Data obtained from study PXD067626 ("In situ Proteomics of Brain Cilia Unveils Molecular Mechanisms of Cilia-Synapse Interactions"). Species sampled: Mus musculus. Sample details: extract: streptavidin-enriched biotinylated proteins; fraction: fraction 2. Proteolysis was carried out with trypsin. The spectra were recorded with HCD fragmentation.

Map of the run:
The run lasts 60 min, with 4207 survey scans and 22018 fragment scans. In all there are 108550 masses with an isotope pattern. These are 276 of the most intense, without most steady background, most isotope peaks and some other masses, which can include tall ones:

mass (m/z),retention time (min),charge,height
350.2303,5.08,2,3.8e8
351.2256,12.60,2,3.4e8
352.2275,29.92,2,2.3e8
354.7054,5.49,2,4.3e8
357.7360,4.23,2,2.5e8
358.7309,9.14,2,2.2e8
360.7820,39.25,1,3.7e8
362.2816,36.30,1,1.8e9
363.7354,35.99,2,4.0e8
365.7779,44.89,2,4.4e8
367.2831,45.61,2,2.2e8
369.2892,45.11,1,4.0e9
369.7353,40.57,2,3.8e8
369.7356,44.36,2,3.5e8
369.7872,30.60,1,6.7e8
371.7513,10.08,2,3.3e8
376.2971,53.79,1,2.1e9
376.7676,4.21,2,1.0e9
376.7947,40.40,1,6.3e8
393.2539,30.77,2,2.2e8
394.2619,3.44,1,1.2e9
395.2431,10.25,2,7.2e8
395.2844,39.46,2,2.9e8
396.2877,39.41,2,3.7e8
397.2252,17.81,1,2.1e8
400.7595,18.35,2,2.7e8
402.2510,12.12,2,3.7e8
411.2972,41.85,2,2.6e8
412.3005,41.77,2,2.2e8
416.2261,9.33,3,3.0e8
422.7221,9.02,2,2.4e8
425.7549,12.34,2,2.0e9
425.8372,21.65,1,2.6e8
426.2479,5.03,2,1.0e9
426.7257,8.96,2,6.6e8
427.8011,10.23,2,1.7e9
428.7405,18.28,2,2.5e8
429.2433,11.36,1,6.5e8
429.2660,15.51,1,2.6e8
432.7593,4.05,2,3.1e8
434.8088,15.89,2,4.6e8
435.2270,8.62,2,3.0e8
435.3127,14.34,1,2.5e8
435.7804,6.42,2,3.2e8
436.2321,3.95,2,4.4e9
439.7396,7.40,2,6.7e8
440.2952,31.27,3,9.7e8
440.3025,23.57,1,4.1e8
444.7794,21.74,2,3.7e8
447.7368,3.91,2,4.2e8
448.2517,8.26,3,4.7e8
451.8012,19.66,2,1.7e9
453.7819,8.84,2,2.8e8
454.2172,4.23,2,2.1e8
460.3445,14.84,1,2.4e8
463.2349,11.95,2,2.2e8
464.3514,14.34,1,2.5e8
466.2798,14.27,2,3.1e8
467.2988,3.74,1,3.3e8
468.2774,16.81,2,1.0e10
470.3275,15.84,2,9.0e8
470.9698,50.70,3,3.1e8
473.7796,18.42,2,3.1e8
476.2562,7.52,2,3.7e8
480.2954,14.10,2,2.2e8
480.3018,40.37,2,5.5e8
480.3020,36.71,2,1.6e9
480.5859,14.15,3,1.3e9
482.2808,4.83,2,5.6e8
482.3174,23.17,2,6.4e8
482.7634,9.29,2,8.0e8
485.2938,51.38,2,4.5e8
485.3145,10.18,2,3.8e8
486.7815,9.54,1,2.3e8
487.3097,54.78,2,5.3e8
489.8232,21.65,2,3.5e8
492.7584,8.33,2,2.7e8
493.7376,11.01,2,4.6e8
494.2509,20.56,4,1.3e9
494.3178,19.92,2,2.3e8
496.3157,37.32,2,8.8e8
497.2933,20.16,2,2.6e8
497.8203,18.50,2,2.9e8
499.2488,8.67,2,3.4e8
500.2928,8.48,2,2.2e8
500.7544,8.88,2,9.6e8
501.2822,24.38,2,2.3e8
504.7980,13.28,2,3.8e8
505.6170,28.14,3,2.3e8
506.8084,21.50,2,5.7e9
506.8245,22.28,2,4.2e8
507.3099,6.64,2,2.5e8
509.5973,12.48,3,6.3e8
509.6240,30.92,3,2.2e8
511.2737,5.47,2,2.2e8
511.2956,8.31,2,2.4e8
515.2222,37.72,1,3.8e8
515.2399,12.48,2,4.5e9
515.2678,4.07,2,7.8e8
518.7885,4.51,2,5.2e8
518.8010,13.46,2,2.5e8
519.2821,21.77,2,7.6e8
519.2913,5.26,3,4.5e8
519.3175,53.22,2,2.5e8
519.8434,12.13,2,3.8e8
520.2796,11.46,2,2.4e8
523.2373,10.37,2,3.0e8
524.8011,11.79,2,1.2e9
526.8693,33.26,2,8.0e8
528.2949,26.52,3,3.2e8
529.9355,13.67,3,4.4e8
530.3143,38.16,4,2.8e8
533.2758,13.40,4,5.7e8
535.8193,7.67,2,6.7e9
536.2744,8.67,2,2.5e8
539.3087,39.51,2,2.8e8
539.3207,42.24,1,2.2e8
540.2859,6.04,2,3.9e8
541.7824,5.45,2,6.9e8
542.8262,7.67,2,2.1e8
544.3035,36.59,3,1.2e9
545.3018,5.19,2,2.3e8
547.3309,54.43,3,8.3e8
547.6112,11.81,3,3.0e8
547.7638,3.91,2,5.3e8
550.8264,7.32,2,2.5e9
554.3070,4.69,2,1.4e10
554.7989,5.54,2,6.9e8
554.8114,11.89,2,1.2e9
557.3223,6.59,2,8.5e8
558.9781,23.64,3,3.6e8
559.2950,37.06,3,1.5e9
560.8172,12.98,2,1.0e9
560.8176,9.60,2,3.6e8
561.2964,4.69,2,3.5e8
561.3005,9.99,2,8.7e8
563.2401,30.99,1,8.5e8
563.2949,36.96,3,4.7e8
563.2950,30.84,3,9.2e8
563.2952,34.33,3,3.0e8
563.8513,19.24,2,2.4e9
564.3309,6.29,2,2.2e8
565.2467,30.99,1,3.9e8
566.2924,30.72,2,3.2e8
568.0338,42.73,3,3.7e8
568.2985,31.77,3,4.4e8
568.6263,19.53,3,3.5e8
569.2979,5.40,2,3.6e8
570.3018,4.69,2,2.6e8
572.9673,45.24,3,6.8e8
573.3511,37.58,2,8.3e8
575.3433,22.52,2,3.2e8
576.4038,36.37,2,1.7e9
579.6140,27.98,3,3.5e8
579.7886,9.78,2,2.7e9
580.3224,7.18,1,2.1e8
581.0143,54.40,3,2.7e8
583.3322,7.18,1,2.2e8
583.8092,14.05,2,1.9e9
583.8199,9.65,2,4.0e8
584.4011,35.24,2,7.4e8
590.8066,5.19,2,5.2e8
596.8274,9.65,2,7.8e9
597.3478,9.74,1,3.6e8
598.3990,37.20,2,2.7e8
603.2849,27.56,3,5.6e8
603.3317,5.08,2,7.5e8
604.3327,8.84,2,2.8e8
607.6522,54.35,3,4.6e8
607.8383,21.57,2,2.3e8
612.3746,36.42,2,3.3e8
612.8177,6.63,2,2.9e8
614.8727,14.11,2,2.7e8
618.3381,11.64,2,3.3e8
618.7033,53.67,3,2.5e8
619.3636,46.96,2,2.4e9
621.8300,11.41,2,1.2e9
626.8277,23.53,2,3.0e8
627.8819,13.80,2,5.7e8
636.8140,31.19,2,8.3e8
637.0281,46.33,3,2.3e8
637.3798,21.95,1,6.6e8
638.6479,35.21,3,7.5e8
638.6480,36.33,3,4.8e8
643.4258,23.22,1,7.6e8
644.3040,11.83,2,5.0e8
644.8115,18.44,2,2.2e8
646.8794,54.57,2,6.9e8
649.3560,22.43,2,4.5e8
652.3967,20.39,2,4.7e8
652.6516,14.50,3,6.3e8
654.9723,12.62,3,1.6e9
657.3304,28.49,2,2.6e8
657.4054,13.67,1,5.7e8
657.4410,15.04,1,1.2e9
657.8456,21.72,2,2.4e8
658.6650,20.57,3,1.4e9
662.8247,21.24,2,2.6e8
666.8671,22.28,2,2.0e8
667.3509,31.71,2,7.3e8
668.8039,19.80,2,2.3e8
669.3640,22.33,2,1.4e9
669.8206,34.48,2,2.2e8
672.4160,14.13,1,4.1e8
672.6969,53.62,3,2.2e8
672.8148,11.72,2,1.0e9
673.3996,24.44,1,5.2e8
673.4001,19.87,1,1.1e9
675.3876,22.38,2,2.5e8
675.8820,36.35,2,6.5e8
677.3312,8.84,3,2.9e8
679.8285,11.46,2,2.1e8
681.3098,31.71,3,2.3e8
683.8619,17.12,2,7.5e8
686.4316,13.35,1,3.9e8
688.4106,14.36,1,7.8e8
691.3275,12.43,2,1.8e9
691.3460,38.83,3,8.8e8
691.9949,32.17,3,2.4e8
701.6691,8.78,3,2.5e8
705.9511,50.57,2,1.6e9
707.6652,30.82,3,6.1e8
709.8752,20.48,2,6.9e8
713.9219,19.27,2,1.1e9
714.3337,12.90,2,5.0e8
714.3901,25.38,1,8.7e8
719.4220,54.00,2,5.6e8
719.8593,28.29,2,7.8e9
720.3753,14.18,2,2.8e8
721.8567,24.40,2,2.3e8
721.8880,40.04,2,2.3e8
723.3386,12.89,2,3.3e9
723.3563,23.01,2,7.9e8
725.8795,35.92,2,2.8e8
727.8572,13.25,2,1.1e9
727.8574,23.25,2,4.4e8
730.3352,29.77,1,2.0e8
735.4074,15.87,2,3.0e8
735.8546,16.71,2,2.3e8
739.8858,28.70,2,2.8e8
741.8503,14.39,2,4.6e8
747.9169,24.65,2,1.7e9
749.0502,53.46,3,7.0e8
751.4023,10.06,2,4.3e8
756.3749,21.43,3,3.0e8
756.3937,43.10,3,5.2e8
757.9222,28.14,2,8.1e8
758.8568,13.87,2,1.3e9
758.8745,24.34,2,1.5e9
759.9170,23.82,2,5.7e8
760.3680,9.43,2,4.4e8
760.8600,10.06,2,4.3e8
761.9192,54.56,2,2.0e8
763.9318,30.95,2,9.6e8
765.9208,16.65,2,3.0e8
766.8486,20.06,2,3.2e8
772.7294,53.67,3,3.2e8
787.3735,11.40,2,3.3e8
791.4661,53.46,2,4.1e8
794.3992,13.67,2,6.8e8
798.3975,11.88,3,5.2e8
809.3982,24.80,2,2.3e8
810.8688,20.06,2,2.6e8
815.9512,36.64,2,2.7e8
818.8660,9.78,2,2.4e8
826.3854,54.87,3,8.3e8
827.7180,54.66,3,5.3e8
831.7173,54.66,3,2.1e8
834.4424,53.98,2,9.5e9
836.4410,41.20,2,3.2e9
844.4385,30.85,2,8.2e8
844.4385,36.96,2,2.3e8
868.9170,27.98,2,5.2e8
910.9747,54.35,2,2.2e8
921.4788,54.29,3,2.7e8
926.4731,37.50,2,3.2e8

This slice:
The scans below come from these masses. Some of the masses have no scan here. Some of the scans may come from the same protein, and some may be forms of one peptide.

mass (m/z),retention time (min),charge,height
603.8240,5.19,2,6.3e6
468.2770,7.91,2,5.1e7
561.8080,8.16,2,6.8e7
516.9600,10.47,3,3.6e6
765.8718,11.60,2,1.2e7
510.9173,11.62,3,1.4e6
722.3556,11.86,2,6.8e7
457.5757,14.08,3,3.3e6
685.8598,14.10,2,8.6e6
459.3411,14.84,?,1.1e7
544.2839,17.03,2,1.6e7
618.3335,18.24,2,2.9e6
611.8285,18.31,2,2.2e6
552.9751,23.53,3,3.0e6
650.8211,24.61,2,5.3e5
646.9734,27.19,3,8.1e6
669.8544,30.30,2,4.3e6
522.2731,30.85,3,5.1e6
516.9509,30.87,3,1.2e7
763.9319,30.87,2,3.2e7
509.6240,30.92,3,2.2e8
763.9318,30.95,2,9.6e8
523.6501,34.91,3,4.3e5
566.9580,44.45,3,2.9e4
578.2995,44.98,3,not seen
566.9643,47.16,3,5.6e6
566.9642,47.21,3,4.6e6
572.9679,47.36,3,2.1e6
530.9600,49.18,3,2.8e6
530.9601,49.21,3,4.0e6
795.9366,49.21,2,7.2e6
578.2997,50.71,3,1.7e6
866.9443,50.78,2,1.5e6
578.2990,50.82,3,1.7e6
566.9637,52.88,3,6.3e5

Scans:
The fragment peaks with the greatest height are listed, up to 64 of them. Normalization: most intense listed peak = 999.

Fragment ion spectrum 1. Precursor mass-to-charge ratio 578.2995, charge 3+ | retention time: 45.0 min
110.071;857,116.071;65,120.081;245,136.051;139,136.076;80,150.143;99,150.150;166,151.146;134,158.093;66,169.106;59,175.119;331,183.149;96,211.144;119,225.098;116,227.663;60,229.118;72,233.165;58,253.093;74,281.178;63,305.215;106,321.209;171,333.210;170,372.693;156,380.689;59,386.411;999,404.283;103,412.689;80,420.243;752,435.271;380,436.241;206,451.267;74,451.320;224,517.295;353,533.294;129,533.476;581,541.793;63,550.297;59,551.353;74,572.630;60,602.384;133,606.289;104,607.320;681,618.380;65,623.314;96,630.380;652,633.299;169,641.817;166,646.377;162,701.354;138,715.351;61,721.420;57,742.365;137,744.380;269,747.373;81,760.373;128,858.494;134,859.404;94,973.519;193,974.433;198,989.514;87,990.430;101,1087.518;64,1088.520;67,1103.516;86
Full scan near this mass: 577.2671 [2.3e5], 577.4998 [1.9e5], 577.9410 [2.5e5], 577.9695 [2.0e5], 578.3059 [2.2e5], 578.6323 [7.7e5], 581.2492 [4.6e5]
Likeliest peptide: (+304.21)-DPLLDDH(+15.99)GDFIR
Probability: 0.50
Other contenders: (+304.21)-DP(+15.99)LLDDHGDFIR (confidence 0.15); anything else (confidence 0.35)
The site of the modification is ambiguous.
Annotation under the best match:
110.071  imm H
120.081  imm F
158.093  y_1-17
175.119  y_1
183.149  internal-PL-28
211.144  internal-PL
229.118  internal-LD
305.215  intact tag
380.689  y_6^2
420.243  b_1
435.271  y_3
517.295  b_2
550.297  y_4
572.630  precursor-17^3
602.384  a_3
607.320  y_5
630.380  b_3
742.365  y_6-18
760.373  y_6
858.494  b_5
973.519  b_6
990.430  y_8
1103.516  y_9

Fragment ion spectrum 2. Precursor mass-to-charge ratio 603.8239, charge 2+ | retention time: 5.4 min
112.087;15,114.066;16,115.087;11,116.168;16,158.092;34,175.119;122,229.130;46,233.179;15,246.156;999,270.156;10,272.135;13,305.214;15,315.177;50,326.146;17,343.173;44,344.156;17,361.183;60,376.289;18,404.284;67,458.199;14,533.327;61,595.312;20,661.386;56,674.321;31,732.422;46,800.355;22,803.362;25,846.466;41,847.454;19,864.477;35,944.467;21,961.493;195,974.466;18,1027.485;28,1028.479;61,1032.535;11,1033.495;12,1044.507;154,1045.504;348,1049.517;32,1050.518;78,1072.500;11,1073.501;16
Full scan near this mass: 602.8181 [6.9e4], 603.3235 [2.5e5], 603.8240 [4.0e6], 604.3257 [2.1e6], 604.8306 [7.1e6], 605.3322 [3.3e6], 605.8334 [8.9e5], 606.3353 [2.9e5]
Likeliest peptide: (+304.21)-VEQANN(+0.98)AR
Probability: 0.99
Annotation:
112.087  imm R-17
158.092  y_1-17
175.119  y_1
229.130  y_2-17
246.156  y_2
305.214  intact tag
343.173  y_3-18
344.156  y_3-17
361.183  y_3
376.289  a_1
404.284  b_1
458.199  y_4-17
533.327  b_2
595.312  precursor-17^2
661.386  b_3
674.321  y_6
732.422  b_4
803.362  y_7
846.466  b_5
944.467  b_6-17
961.493  b_6
1032.535  b_7

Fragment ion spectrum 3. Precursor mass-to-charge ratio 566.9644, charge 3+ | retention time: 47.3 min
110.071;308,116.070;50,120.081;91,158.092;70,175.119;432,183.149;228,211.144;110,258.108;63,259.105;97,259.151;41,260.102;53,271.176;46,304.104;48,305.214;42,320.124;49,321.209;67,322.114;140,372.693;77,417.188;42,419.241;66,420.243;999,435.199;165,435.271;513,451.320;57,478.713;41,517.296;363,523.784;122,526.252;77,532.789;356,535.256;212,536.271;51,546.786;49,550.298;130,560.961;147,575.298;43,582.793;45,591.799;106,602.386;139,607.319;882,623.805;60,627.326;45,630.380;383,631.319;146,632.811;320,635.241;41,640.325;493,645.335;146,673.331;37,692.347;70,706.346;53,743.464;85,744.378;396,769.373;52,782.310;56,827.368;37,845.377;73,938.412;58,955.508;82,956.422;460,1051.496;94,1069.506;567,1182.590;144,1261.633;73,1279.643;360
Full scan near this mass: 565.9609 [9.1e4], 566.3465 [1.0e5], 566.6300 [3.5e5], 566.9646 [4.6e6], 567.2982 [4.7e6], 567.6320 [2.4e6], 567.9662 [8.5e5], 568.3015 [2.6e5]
Likeliest peptide: (+304.21)-DPLLD(-18.01)DHGDFIR
Probability: 0.45
Other contenders: (+304.21)-DPLLDD(-18.01)HGDFIR (confidence 0.45)
The site of the modification is ambiguous.
Annotation under the best match:
110.071  imm H
120.081  imm F
158.092  y_1-17
175.119  y_1
183.149  internal-PL-28
211.144  internal-PL
271.176  y_2-17
305.214  intact tag
320.124  internal-GDF
372.693  y_6^2
420.243  b_1
435.271  y_3
478.713  y_8^2
517.296  b_2
526.252  y_9-18^2
535.256  y_9^2
536.271  internal-PLLD(-18.01)D
546.786  b_7^2
550.298  y_4
560.961  precursor-18^3
575.298  b_8^2
582.793  y_10-18^2
591.799  y_10^2
602.386  a_3
607.319  y_5
623.805  b_9-18^2
630.380  b_3
631.319  y_11-18^2
632.811  b_9^2
640.325  y_11^2
673.331  internal-PLLD(-18.01)DH
706.346  b_10^2
743.464  b_4
744.378  y_6
938.412  y_8-18
955.508  b_6
956.422  y_8
1051.496  y_9-18
1069.506  y_9
1182.590  y_10
1261.633  y_11-18
1279.643  y_11

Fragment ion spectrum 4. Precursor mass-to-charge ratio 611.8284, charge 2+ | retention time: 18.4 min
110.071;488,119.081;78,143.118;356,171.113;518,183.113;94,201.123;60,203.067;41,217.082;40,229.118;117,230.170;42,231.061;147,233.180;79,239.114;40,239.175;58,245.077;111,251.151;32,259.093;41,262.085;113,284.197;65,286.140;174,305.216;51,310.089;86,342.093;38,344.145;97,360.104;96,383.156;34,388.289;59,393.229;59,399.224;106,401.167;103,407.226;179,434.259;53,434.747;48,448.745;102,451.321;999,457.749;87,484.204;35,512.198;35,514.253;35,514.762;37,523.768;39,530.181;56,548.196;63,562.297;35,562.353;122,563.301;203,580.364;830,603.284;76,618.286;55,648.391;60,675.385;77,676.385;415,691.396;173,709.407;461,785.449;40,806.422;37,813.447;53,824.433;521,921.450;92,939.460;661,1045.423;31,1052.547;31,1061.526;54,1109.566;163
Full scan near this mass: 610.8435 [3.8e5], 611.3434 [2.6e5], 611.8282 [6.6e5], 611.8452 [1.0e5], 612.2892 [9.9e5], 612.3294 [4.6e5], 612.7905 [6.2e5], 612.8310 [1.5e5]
Likeliest peptide: IGLDDEEK(+304.21)
Probability: 0.99
Annotation:
143.118  a_2
171.113  b_2
201.123  internal-LD-28
203.067  internal-DD-28
217.082  internal-DE-28
229.118  internal-LD
231.061  internal-DD
245.077  internal-DE
259.093  internal-EE
284.197  b_3
286.140  internal-GLD
305.216  intact tag
342.093  internal-DDE-18
344.145  internal-LDD
360.104  internal-DDE
399.224  b_4
401.167  internal-GLDD
451.321  y_1
514.253  b_5
562.353  y_2-18
580.364  y_2
691.396  y_3-18
709.407  y_3
806.422  y_4-18
824.433  y_4
921.450  y_5-18
939.460  y_5
1052.547  y_6
1109.566  y_7

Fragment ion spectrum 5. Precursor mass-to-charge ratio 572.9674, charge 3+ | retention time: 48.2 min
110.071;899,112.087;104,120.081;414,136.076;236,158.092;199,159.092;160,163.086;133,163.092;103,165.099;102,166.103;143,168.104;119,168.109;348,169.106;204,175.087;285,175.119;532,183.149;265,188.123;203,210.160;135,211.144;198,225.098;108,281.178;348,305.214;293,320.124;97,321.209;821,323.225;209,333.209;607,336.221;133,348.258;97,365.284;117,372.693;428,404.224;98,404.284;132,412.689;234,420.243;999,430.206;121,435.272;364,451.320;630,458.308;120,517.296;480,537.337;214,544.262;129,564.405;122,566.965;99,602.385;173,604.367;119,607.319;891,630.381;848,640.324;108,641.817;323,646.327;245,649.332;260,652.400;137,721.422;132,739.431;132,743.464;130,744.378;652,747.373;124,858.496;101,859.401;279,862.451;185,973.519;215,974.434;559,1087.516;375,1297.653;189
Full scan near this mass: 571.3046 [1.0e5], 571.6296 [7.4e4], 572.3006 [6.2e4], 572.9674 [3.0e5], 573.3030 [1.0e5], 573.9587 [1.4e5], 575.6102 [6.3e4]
Likeliest peptide: (+304.21)-DPLLDDHGDFIR
Probability: 0.99
Annotation:
110.071  imm H
112.087  imm R-17
120.081  imm F
158.092  y_1-17
175.119  y_1
183.149  internal-PL-28
211.144  internal-PL
305.214  intact tag
320.124  internal-GDF
372.693  y_6^2
420.243  b_1
430.206  y_7^2
435.272  y_3
517.296  b_2
544.262  y_9^2
566.965  precursor-18^3
602.385  a_3
607.319  y_5
630.381  b_3
640.324  y_11-18^2
641.817  b_9^2
649.332  y_11^2
743.464  b_4
744.378  y_6
858.496  b_5
859.401  y_7
973.519  b_6
974.434  y_8
1087.516  y_9
1297.653  y_11

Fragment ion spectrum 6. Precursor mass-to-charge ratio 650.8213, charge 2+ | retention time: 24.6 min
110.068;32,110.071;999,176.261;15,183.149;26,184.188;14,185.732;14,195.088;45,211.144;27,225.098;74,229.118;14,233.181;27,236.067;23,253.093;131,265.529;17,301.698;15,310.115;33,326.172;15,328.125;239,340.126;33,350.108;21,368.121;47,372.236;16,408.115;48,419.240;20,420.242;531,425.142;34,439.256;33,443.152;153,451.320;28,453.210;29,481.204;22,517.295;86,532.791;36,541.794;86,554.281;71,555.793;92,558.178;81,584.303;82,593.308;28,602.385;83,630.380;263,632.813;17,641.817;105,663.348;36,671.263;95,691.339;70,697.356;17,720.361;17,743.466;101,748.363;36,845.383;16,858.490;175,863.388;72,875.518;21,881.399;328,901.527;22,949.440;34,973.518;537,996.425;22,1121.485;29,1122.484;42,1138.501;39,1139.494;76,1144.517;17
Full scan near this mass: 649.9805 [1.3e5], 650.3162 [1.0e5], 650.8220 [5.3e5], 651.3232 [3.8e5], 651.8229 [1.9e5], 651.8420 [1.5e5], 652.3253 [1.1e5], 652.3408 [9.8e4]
Against scan 5, this peptide measures about 416.25 Da lighter. The peaks in common include that scan's b_1, b_2, b_3, b_4, b_5 and b_6. Shifted by that mass: scan 5's y_6 to 328.125 (y_3 here), y_7 to 443.152 (y_4 here), y_8 to 558.178 (y_5 here), y_9 to 671.263 (y_6 here), y_11 to 881.399 (y_8 here).
Likeliest peptide: (+304.21)-DPLLDDHGD
Probability: 0.99
Annotation:
110.071  imm H
183.149  internal-PL-28
195.088  internal-HG
211.144  internal-PL
225.098  internal-DH-28
229.118  internal-LD
253.093  internal-DH
310.115  y_3-18
328.125  y_3
368.121  internal-DDH
420.242  b_1
425.142  y_4-18
439.256  internal-PLLD
443.152  y_4
481.204  internal-LDDH
517.295  b_2
554.281  internal-PLLDD
555.793  b_7^2
558.178  y_5
584.303  b_8^2
602.385  a_3
630.380  b_3
641.817  precursor-18^2
671.263  y_6
691.339  internal-PLLDDH
743.466  b_4
858.490  b_5
863.388  y_8-18
881.399  y_8
973.518  b_6

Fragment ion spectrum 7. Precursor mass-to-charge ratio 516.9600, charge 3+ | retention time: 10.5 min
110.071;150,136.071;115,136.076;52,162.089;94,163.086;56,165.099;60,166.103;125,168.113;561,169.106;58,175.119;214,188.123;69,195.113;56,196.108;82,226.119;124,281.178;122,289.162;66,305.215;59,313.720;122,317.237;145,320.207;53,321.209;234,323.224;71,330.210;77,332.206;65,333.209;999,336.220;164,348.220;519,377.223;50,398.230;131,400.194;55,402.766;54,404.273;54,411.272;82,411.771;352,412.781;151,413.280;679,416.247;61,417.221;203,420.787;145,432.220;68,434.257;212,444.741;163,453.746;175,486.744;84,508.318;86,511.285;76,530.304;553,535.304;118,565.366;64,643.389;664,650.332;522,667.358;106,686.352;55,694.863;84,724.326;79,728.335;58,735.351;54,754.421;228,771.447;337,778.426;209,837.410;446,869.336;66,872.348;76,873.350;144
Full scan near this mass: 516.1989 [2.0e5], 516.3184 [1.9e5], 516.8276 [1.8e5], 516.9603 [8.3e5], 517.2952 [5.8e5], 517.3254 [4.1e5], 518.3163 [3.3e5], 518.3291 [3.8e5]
Likeliest peptide: ETDK(+304.21)QILQNR
Probability: 0.99
Annotation:
175.119  y_1
289.162  y_2
305.215  intact tag
400.194  y_3-17
417.221  y_3
444.741  b_5-18^2
453.746  b_5^2
511.285  precursor-17^3
530.304  y_4
643.389  y_5
754.421  y_6-17
771.447  y_6
778.426  b_4

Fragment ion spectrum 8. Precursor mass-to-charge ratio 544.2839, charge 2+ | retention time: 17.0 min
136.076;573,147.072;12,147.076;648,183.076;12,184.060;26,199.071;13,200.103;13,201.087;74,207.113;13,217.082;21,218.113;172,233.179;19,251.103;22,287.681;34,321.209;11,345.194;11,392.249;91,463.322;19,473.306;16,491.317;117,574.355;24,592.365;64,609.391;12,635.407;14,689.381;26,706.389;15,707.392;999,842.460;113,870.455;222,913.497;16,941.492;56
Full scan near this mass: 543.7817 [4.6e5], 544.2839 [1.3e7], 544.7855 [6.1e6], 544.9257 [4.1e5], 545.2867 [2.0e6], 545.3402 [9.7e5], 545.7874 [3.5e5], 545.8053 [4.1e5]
Likeliest peptide: (+304.21)-SVTDYAQ
Probability: 0.99
Annotation:
136.076  imm Y
147.076  y_1
199.071  internal-TD-18
200.103  y_2-18
201.087  y_2-17
217.082  internal-TD
218.113  y_2
392.249  b_1
463.322  a_2
473.306  b_2-18
491.317  b_2
574.355  b_3-18
592.365  b_3
689.381  b_4-18
707.392  b_4
842.460  a_5
870.455  b_5
913.497  a_6
941.492  b_6

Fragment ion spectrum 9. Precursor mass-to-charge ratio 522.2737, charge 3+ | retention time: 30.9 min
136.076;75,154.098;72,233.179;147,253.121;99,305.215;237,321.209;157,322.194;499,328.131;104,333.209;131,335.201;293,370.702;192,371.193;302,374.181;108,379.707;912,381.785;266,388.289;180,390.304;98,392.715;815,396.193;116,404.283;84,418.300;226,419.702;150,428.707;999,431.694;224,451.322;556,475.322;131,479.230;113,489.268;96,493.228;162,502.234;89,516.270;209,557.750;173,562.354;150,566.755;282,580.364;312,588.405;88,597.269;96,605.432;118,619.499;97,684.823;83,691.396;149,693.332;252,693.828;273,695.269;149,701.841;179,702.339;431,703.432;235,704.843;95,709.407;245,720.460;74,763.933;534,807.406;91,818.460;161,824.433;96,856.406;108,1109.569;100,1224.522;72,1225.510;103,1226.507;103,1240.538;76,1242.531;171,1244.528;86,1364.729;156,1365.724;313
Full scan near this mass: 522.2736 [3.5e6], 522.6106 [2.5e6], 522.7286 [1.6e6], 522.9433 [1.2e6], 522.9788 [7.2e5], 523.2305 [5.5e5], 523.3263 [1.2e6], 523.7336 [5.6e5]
Relative to scan 4, this peptide measures about 342.16 Da heavier. The peaks in common include that scan's y_1, y_2 and y_3. Shifted by that mass: that scan's b_5 to 856.406.
Likeliest peptide: (+304.21)-IGLDDEEK(+304.21) with a calcium ion in place of two protons (+37.947 Da); the site is not settled
Probability: 0.90
Annotation:
305.215  intact tag
390.304  a_1
418.300  b_1
431.694  y_4^2
451.322  y_1
475.322  b_2
516.270  precursor-18^3
562.354  y_2-18
580.364  y_2
588.405  b_3
691.396  y_3-18
703.432  b_4
709.407  y_3
856.406  b_5

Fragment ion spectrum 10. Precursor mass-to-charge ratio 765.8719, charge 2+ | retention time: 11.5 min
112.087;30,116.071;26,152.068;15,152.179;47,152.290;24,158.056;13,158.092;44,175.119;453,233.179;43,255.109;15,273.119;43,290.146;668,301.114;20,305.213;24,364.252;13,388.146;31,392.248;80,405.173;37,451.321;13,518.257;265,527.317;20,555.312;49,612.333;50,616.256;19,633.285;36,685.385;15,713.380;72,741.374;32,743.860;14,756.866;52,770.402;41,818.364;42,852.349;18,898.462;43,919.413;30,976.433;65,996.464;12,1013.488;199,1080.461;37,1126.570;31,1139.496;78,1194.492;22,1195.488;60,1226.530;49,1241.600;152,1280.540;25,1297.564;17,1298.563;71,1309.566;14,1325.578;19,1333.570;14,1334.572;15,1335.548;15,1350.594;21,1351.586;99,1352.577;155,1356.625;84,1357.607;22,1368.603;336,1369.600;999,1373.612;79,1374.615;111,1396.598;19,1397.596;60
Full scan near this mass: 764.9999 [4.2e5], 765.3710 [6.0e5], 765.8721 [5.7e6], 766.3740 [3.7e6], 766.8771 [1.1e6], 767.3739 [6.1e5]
Likeliest peptide: (+304.21)-SYGTGQDIDDR
Probability: 0.99
Annotation:
112.087  imm R-17
158.092  y_1-17
175.119  y_1
273.119  y_2-17
290.146  y_2
301.114  internal-GQD
305.213  intact tag
364.252  a_1
388.146  y_3-17
392.248  b_1
405.173  y_3
518.257  y_4
527.317  a_2
555.312  b_2
612.333  b_3
616.256  y_5-17
633.285  y_5
685.385  a_4
713.380  b_4
756.866  precursor-18^2
770.402  b_5
818.364  y_7
898.462  b_6
919.413  y_8
976.433  y_9
996.464  b_7-17
1013.488  b_7
1126.570  b_8
1139.496  y_10
1241.600  b_9
1356.625  b_10

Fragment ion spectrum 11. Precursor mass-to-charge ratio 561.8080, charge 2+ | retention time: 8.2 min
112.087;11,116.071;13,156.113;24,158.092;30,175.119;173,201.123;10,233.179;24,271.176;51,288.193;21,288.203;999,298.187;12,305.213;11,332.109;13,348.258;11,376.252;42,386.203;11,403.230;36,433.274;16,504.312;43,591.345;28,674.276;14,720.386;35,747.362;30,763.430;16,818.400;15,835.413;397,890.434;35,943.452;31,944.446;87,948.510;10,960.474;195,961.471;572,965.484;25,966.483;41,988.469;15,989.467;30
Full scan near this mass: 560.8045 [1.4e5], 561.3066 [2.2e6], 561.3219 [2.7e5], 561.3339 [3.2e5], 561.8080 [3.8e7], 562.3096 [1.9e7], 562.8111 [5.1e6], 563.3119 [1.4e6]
Likeliest peptide: (+304.21)-AGASEDIR
Probability: 0.99
Annotation:
112.087  imm R-17
158.092  y_1-17
175.119  y_1
271.176  y_2-17
288.203  y_2
305.213  intact tag
332.109  internal-SED
348.258  a_1
376.252  b_1
386.203  y_3-17
403.230  y_3
433.274  b_2
504.312  b_3
591.345  b_4
720.386  b_5
747.362  y_7
835.413  b_6
948.510  b_7

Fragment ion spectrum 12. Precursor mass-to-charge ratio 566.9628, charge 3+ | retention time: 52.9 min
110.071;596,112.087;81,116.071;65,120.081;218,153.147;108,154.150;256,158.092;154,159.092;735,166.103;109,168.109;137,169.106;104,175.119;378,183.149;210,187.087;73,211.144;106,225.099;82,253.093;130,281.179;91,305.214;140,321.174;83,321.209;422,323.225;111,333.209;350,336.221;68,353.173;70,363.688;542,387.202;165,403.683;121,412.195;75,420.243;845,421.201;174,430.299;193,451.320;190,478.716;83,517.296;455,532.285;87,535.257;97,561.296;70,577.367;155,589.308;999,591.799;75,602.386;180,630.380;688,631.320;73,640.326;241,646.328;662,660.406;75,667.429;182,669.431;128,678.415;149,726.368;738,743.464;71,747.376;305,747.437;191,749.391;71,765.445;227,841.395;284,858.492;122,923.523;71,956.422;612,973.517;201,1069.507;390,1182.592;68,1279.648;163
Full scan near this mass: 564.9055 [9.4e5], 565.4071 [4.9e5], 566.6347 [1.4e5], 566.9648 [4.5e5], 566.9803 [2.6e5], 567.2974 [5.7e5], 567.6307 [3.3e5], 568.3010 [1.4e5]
Compared with scan 5, this peptide measures about 18.01 Da lighter. Shared peaks include that scan's b_1, b_2, b_3, b_4, b_5, b_6 and y_1. Shifted by that mass, divided by the ion's charge: that scan's y_5 to 589.308, y_6 to 726.368, y_6^2 to 363.688, y_7 to 841.395, y_7^2 to 421.201.
Likeliest peptide: (+304.21)-DPLLDDHGD(-18.01)FIR
Probability: 0.85
Other contenders: anything else (confidence 0.15)
Annotation:
110.071  imm H
112.087  imm R-17
120.081  imm F
158.092  y_1-17
175.119  y_1
183.149  internal-PL-28
211.144  internal-PL
225.099  internal-DH-28
253.093  internal-DH
305.214  intact tag
363.688  y_6^2
412.195  y_7-18^2
420.243  b_1
421.201  y_7^2
478.716  y_8^2
517.296  b_2
532.285  y_4
535.257  y_9^2
589.308  y_5
591.799  y_10^2
602.386  a_3
630.380  b_3
631.320  y_11-18^2
640.326  y_11^2
726.368  y_6
743.464  b_4
841.395  y_7
858.492  b_5
956.422  y_8
973.517  b_6
1069.507  y_9
1182.592  y_10
1279.648  y_11

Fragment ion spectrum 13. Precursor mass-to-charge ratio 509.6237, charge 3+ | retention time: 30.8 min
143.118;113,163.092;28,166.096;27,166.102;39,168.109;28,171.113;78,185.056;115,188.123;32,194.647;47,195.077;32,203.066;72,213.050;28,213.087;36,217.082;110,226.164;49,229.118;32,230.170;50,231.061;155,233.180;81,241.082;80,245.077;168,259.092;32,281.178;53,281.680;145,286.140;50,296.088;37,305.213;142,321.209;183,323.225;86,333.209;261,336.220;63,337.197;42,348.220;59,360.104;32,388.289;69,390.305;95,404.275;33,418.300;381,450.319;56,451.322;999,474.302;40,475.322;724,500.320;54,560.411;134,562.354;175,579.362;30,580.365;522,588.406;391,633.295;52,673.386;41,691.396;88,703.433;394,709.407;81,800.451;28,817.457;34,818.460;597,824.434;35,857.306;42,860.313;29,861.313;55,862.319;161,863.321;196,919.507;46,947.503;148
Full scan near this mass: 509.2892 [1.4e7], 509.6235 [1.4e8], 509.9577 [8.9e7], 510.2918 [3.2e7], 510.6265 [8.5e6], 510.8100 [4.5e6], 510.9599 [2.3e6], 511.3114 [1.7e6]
Relative to scan 4, the neutral mass is about 304.21 Da heavier. The peaks in common include scan 4's y_1, y_2, y_3 and y_4. Moved by the same mass: that scan's b_2 to 475.322, b_3 to 588.406, b_4 to 703.433, b_5 to 818.460.
Likeliest peptide: (+304.21)-IGLDDEEK(+304.21)
Probability: 0.99
Annotation:
143.118  internal-GL-28
171.113  internal-GL
203.066  internal-DD-28
217.082  internal-DE-28
226.164  y_1^2
229.118  internal-LD
231.061  internal-DD
241.082  internal-EE-18
245.077  internal-DE
259.092  internal-EE
281.680  y_2-18^2
286.140  internal-GLD
305.213  intact tag
360.104  internal-DDE
390.305  a_1
418.300  b_1
451.322  y_1
475.322  b_2
560.411  a_3
562.354  y_2-18
580.365  y_2
588.406  b_3
691.396  y_3-18
703.433  b_4
709.407  y_3
800.451  b_5-18
818.460  b_5
824.434  y_4
919.507  a_6
947.503  b_6

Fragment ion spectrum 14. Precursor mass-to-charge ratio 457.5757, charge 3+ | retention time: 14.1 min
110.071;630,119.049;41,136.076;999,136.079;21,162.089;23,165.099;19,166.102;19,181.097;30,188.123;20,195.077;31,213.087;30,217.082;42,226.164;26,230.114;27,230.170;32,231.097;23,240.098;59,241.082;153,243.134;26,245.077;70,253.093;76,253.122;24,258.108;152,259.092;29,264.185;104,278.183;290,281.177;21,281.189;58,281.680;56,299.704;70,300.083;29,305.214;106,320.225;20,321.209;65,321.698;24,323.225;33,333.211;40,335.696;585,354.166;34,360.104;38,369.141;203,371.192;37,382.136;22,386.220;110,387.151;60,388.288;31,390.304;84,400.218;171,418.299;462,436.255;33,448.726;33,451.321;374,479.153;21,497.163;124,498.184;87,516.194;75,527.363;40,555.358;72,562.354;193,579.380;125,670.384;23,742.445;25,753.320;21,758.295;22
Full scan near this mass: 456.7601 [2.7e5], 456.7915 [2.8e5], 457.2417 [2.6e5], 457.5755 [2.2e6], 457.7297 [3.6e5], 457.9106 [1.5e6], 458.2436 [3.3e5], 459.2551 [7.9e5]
Likeliest peptide: EEQELYQK(+304.21)
Probability: 0.99
Annotation:
136.076  imm Y
226.164  y_1^2
231.097  a_2
241.082  b_2-18
259.092  b_2
281.680  y_2-17^2
305.214  intact tag
369.141  b_3-18
371.192  internal-QEL
387.151  b_3
451.321  y_1
498.184  b_4-18
516.194  b_4
562.354  y_2-17
579.380  y_2
742.445  y_3

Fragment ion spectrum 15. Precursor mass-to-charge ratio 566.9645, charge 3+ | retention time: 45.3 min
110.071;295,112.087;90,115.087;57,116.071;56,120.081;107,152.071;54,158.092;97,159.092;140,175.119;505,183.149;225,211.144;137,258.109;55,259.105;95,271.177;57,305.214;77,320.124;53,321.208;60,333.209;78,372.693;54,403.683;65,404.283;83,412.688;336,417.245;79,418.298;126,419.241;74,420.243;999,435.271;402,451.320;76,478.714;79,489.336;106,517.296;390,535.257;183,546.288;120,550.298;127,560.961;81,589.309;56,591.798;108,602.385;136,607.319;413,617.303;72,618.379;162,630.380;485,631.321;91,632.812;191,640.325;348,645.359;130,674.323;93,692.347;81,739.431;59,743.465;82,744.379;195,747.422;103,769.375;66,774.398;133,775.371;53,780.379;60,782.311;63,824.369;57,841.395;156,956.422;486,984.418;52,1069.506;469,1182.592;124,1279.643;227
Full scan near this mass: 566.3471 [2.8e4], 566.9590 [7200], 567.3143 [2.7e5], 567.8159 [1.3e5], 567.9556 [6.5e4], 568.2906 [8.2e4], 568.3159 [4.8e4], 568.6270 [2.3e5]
Same precursor as scan 12, but 8 min earlier. A modification may sit on another residue here, which would move the fragments between the two sites. The peaks in common include that scan's y_8, y_8^2, y_9, y_9^2, y_10, y_10^2, y_11 and y_11^2.
Likeliest peptide: (+304.21)-DPLLDD(-18.01)HGDFIR
Probability: 0.90
Annotation:
110.071  imm H
112.087  imm R-17
120.081  imm F
158.092  y_1-17
175.119  y_1
183.149  internal-PL-28
211.144  internal-PL
271.177  y_2-17
305.214  intact tag
320.124  internal-GDF
372.693  y_6^2
412.688  y_7-17^2
420.243  b_1
435.271  y_3
478.714  y_8^2
517.296  b_2
535.257  y_9^2
550.298  y_4
560.961  precursor-18^3
589.309  y_5-18
591.798  y_10^2
602.385  a_3
607.319  y_5
630.380  b_3
631.321  y_11-18^2
632.812  b_9^2
640.325  y_11^2
743.465  b_4
744.379  y_6
824.369  y_7-17
841.395  y_7
956.422  y_8
1069.506  y_9
1182.592  y_10
1279.643  y_11

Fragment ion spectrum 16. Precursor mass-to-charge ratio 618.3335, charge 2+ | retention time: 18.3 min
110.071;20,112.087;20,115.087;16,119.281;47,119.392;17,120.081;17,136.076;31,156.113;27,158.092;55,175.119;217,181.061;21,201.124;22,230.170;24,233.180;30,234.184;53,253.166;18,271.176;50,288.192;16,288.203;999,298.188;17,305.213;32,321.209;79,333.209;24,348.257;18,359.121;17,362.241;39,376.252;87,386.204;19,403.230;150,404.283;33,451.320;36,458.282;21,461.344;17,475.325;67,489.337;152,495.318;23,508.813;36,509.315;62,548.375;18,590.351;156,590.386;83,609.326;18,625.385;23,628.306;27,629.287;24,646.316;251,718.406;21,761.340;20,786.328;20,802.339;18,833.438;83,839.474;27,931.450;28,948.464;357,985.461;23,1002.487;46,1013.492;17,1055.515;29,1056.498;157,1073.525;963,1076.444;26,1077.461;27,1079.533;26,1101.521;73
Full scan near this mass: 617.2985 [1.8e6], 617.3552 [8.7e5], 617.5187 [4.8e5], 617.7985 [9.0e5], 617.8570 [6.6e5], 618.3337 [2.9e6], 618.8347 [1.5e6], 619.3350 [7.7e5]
Likeliest peptide: (+304.21)-GLDQDDLR
Probability: 0.99
Annotation:
112.087  imm R-17
158.092  y_1-17
175.119  y_1
271.176  y_2-17
288.203  y_2
305.213  intact tag
359.121  internal-DQD
362.241  b_1
386.204  y_3-17
403.230  y_3
475.325  b_2
590.351  b_3
609.326  precursor-18^2
628.306  y_5-18
629.287  y_5-17
646.316  y_5
718.406  b_4
761.340  y_6
833.438  b_5
931.450  b_6-17
948.464  b_6

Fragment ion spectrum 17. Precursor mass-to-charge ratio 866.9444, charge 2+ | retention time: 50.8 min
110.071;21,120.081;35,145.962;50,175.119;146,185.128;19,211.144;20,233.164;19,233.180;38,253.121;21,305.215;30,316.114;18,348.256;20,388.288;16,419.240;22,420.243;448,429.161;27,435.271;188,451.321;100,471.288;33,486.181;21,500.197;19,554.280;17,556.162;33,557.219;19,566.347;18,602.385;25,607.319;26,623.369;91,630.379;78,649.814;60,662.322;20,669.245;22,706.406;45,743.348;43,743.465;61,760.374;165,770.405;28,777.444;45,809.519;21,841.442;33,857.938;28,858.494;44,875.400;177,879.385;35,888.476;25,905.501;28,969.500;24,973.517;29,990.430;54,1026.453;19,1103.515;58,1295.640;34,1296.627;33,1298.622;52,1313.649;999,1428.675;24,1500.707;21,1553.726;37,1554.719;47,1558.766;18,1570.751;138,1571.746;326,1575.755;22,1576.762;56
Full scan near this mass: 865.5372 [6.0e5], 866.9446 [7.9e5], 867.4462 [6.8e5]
Relative to scan 5, this peptide measures about 15.99 Da heavier. Shared peaks include that scan's b_1, b_3, b_4, b_5, b_6, y_1, y_3 and y_5. Shifted by that mass, divided by the ion's charge: scan 5's b_9^2 to 649.814, y_6 to 760.374, y_7 to 875.400, y_8 to 990.430, y_9 to 1103.515.
Likeliest peptide: (+304.21)-DPLLDDH(+15.99)GDFIR
Probability: 0.90
Annotation:
110.071  imm H
120.081  imm F
175.119  y_1
211.144  internal-PL
305.215  intact tag
420.243  b_1
435.271  y_3
554.280  internal-PLLDD
602.385  a_3
607.319  y_5
630.379  b_3
649.814  b_9^2
743.348  y_6-17
743.465  b_4
760.374  y_6
857.938  precursor-18^2
858.494  b_5
875.400  y_7
973.517  b_6
990.430  y_8
1103.515  y_9
1295.640  y_11-18
1296.627  y_11-17
1298.622  b_9
1313.649  y_11
1558.766  b_11

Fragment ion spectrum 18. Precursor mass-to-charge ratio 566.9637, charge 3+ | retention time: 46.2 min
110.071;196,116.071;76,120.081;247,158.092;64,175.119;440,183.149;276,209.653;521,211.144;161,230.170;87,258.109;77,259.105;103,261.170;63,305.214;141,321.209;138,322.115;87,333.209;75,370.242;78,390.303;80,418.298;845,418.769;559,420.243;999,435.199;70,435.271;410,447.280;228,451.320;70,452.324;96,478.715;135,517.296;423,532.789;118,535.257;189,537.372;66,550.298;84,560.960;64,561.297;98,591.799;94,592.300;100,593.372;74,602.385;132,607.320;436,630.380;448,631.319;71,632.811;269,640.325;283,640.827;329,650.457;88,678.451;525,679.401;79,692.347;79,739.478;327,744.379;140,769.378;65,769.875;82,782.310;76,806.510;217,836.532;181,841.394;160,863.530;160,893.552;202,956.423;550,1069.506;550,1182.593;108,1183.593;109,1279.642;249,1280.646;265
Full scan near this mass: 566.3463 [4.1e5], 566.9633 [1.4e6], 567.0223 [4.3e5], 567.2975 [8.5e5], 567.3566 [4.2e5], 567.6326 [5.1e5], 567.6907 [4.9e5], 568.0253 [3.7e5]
Same precursor as scan 15. The peaks in common include scan 15's y_8, y_8^2, y_9, y_9^2, y_10, y_10^2, y_11 and y_11^2.
Likeliest peptide: (+304.21)-DPLLDD(-18.01)HGDFIR
Probability: 0.85
Other contenders: (+304.21)-DPLLD(-18.01)DHGDFIR (confidence 0.05)
The site of the modification is ambiguous.
Annotation under the best match:
110.071  imm H
120.081  imm F
158.092  y_1-17
175.119  y_1
183.149  internal-PL-28
211.144  internal-PL
305.214  intact tag
420.243  b_1
435.271  y_3
478.715  y_8^2
517.296  b_2
535.257  y_9^2
550.298  y_4
560.960  precursor-18^3
561.297  precursor-18^3 isotope
591.799  y_10^2
592.300  y_10^2 isotope
602.385  a_3
607.320  y_5
630.380  b_3
631.319  y_11-18^2
632.811  b_9^2
640.325  y_11^2
640.827  y_11^2 isotope
744.379  y_6
841.394  y_7
956.423  y_8
1069.506  y_9
1182.593  y_10
1183.593  y_10 isotope
1279.642  y_11
1280.646  y_11 isotope

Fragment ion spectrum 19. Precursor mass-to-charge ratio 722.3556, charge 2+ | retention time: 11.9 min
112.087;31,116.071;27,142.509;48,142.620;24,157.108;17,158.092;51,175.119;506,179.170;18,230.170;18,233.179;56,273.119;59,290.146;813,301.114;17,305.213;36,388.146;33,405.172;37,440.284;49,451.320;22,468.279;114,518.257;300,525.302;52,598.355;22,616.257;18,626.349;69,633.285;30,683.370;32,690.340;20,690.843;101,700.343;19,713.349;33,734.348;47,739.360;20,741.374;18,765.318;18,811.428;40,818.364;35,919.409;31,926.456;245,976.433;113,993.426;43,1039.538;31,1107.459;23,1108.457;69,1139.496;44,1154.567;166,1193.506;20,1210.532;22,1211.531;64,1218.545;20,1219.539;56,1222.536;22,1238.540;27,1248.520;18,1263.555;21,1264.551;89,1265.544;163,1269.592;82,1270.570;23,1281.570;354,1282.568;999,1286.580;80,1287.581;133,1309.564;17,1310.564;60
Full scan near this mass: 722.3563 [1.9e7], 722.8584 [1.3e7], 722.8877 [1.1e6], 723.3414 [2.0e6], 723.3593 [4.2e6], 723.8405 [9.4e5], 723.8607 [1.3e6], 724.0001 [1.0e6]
Against scan 10, the neutral mass is about 87.03 Da lighter. Shared peaks include scan 10's y_1, y_2, y_3, y_4, y_5, y_7, y_8 and y_9. Shifted by that mass: that scan's b_2 to 468.279 (b_1 here), b_3 to 525.302 (b_2 here), b_4 to 626.349 (b_3 here), b_5 to 683.370 (b_4 here), b_6 to 811.428 (b_5 here).
Likeliest peptide: (+304.21)-YGTGQDIDDR
Probability: 0.99
Annotation:
112.087  imm R-17
157.108  y_1-18
158.092  y_1-17
175.119  y_1
273.119  y_2-17
290.146  y_2
301.114  internal-GQD
305.213  intact tag
388.146  y_3-17
405.172  y_3
440.284  a_1
468.279  b_1
518.257  y_4
525.302  b_2
598.355  a_3
616.257  y_5-17
626.349  b_3
633.285  y_5
683.370  b_4
713.349  precursor-18^2
811.428  b_5
818.364  y_7
919.409  y_8
926.456  b_6
976.433  y_9
1039.538  b_7
1154.567  b_8
1269.592  b_9

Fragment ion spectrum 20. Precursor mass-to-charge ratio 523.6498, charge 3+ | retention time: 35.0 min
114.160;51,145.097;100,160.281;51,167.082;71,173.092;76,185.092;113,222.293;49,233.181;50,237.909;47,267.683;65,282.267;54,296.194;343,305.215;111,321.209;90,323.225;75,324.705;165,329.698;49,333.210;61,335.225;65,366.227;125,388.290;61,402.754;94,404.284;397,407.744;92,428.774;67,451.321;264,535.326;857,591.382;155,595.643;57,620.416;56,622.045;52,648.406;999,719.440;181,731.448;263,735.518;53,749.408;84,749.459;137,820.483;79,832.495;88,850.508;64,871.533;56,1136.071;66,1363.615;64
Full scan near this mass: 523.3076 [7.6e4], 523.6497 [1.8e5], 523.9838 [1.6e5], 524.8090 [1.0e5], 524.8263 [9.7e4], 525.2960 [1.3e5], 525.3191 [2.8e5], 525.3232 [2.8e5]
Likeliest peptide: (+304.21)-VMLTTAGGT(-18.01)K(+304.21)
Probability: 0.90
Annotation:
145.097  internal-TA-28
173.092  internal-TA
267.683  y_2^2
296.194  y_3^2
305.215  intact tag
324.705  y_4^2
404.284  b_1
451.321  y_1
535.326  b_2
591.382  y_3
620.416  a_3
648.406  b_3
719.440  y_5
731.448  b_4-18
749.459  b_4
820.483  y_6
832.495  b_5-18
850.508  b_5

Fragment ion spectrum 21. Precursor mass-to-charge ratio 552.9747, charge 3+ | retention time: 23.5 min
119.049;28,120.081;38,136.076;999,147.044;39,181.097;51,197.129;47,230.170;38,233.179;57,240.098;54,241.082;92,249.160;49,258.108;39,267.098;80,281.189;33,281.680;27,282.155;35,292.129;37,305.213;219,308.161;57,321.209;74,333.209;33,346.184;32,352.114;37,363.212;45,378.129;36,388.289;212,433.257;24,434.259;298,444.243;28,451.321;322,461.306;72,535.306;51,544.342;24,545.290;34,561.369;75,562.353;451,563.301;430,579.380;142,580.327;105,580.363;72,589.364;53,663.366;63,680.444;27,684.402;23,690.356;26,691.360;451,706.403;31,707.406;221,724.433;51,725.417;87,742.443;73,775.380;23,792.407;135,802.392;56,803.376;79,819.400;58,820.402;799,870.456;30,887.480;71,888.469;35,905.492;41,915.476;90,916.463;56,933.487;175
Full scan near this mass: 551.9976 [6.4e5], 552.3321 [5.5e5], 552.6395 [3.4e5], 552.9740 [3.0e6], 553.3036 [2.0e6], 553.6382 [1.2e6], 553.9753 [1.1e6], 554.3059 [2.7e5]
Likeliest peptide: unknown

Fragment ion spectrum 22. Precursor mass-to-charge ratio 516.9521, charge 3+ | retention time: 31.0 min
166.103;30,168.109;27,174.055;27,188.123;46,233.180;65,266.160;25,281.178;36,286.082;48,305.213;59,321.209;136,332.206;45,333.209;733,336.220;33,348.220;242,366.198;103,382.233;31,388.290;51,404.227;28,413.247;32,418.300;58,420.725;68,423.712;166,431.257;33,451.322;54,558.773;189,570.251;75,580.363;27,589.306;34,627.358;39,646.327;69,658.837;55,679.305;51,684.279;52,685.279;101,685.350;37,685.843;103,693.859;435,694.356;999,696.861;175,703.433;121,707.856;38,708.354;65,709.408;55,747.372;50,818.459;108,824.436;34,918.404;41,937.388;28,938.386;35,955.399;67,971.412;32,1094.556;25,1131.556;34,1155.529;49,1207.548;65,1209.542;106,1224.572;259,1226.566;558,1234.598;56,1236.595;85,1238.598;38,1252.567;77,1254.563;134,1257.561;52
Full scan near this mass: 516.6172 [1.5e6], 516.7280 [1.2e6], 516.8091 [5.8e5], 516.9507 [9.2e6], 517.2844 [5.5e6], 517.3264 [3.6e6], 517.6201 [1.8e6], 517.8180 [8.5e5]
Likeliest peptide: (+304.21)-IGLDDEEK(+304.21) plus a sodium ion in place of a proton (+21.982 Da), site not determined
Probability: 0.35
Other contenders: anything else (confidence 0.65)
Annotation:
305.213  intact tag
366.198  y_3^2
418.300  b_1
423.712  y_4^2
451.322  y_1
580.363  y_2
703.433  b_4
818.459  b_5
1131.556  y_7

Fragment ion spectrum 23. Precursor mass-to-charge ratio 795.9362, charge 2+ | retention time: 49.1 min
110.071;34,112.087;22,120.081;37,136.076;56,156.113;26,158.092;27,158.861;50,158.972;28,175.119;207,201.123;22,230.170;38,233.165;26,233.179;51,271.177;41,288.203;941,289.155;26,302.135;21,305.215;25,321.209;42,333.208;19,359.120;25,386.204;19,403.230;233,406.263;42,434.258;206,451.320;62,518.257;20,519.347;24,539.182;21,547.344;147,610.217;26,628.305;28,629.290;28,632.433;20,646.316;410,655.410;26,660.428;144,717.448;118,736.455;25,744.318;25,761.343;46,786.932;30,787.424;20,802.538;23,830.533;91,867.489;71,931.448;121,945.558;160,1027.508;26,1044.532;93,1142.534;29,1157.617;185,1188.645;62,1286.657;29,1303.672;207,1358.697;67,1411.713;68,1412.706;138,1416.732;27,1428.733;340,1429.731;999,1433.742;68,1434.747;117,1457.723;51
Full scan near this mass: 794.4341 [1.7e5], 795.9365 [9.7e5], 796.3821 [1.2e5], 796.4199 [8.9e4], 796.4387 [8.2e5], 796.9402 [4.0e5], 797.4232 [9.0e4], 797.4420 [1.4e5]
Relative to scan 16, the neutral mass is about 355.21 Da heavier. Shared peaks include that scan's y_1, y_2, y_3, y_5 and y_6. Shifted by that mass: that scan's b_1 to 717.448 (b_4 here), b_2 to 830.533 (b_5 here), b_3 to 945.558 (b_6 here), b_5 to 1188.645 (b_8 here), b_6 to 1303.672 (b_9 here).
Likeliest peptide: (+304.21)-ELLGLDQDDLR
Probability: 0.99
Annotation:
112.087  imm R-17
158.092  y_1-17
175.119  y_1
271.177  y_2-17
288.203  y_2
305.215  intact tag
359.120  internal-DQD
386.204  y_3-17
403.230  y_3
406.263  a_1
434.258  b_1
518.257  y_4
519.347  a_2
547.344  b_2
628.305  y_5-18
629.290  y_5-17
632.433  a_3
646.316  y_5
660.428  b_3
717.448  b_4
744.318  y_6-17
761.343  y_6
786.932  precursor-18^2
787.424  precursor-17^2
802.538  a_5
830.533  b_5
931.448  y_8
945.558  b_6
1027.508  y_9-17
1044.532  y_9
1157.617  y_10
1188.645  b_8
1303.672  b_9

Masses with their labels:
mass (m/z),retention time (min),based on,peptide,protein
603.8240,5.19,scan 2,(+304.21)-VEQANN(+0.98)AR,Myo6
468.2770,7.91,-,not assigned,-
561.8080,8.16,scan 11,(+304.21)-AGASEDIR,Myo6
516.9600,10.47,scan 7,ETDK(+304.21)QILQNR,Myo6
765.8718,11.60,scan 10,(+304.21)-SYGTGQDIDDR,Myo6
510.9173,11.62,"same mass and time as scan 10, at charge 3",(+304.21)-SYGTGQDIDDR,Myo6
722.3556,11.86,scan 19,(+304.21)-YGTGQDIDDR,Myo6
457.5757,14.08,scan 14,EEQELYQK(+304.21),Myo6
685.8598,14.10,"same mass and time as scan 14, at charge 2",EEQELYQK(+304.21),Myo6
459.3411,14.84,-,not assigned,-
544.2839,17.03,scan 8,(+304.21)-SVTDYAQ,a variant or close relative of Myo6
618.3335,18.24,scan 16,(+304.21)-GLDQDDLR,Myo6
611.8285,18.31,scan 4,IGLDDEEK(+304.21),Myo6
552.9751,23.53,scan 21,not assigned,-
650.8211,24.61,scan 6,(+304.21)-DPLLDDHGD,Myo6
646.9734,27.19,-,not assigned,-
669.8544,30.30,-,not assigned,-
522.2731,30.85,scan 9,(+304.21)-IGLDDEEK(+304.21) with a calcium ion in place of two protons (+37.947 Da) (unlocalised),Myo6
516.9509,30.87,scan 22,(+304.21)-IGLDDEEK(+304.21) + a sodium ion in place of a proton (+21.982 Da) (site open) (only a guess),"Myo6, if the peptide is right"
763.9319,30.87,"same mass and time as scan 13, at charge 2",(+304.21)-IGLDDEEK(+304.21),Myo6
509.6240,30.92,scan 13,(+304.21)-IGLDDEEK(+304.21),Myo6
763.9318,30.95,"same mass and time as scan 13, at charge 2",(+304.21)-IGLDDEEK(+304.21),Myo6
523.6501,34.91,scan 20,(+304.21)-VMLTTAGGT(-18.01)K(+304.21),Myo6
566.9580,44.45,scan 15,(+304.21)-DPLLDD(-18.01)HGDFIR,Myo6
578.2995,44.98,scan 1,(+304.21)-DPLLDDH(+15.99)GDFIR (only a guess),"Myo6, if the peptide is right"
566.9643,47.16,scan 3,(+304.21)-DPLLD(-18.01)DHGDFIR (site uncertain),Myo6
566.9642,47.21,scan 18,(+304.21)-DPLLDD(-18.01)HGDFIR (site uncertain),Myo6
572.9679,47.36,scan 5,(+304.21)-DPLLDDHGDFIR,Myo6
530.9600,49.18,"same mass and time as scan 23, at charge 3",(+304.21)-ELLGLDQDDLR,Myo6
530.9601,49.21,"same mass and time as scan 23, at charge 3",(+304.21)-ELLGLDQDDLR,Myo6
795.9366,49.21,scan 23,(+304.21)-ELLGLDQDDLR,Myo6
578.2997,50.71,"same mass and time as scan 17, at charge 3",(+304.21)-DPLLDDH(+15.99)GDFIR,Myo6
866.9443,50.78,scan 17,(+304.21)-DPLLDDH(+15.99)GDFIR,Myo6
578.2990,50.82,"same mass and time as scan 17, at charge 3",(+304.21)-DPLLDDH(+15.99)GDFIR,Myo6
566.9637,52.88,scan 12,(+304.21)-DPLLDDHGD(-18.01)FIR,Myo6

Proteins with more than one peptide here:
- Scans 2, 3, 4, 5, 6, 7, 8, 9, 10, 11, 12, 13, 14, 15, 16, 17, 18, 19, 20 and 23: 13 peptides of Unconventional myosin-VI (Myo6, Q64331) or of its close relatives. Scans 1 and 22 may belong here too.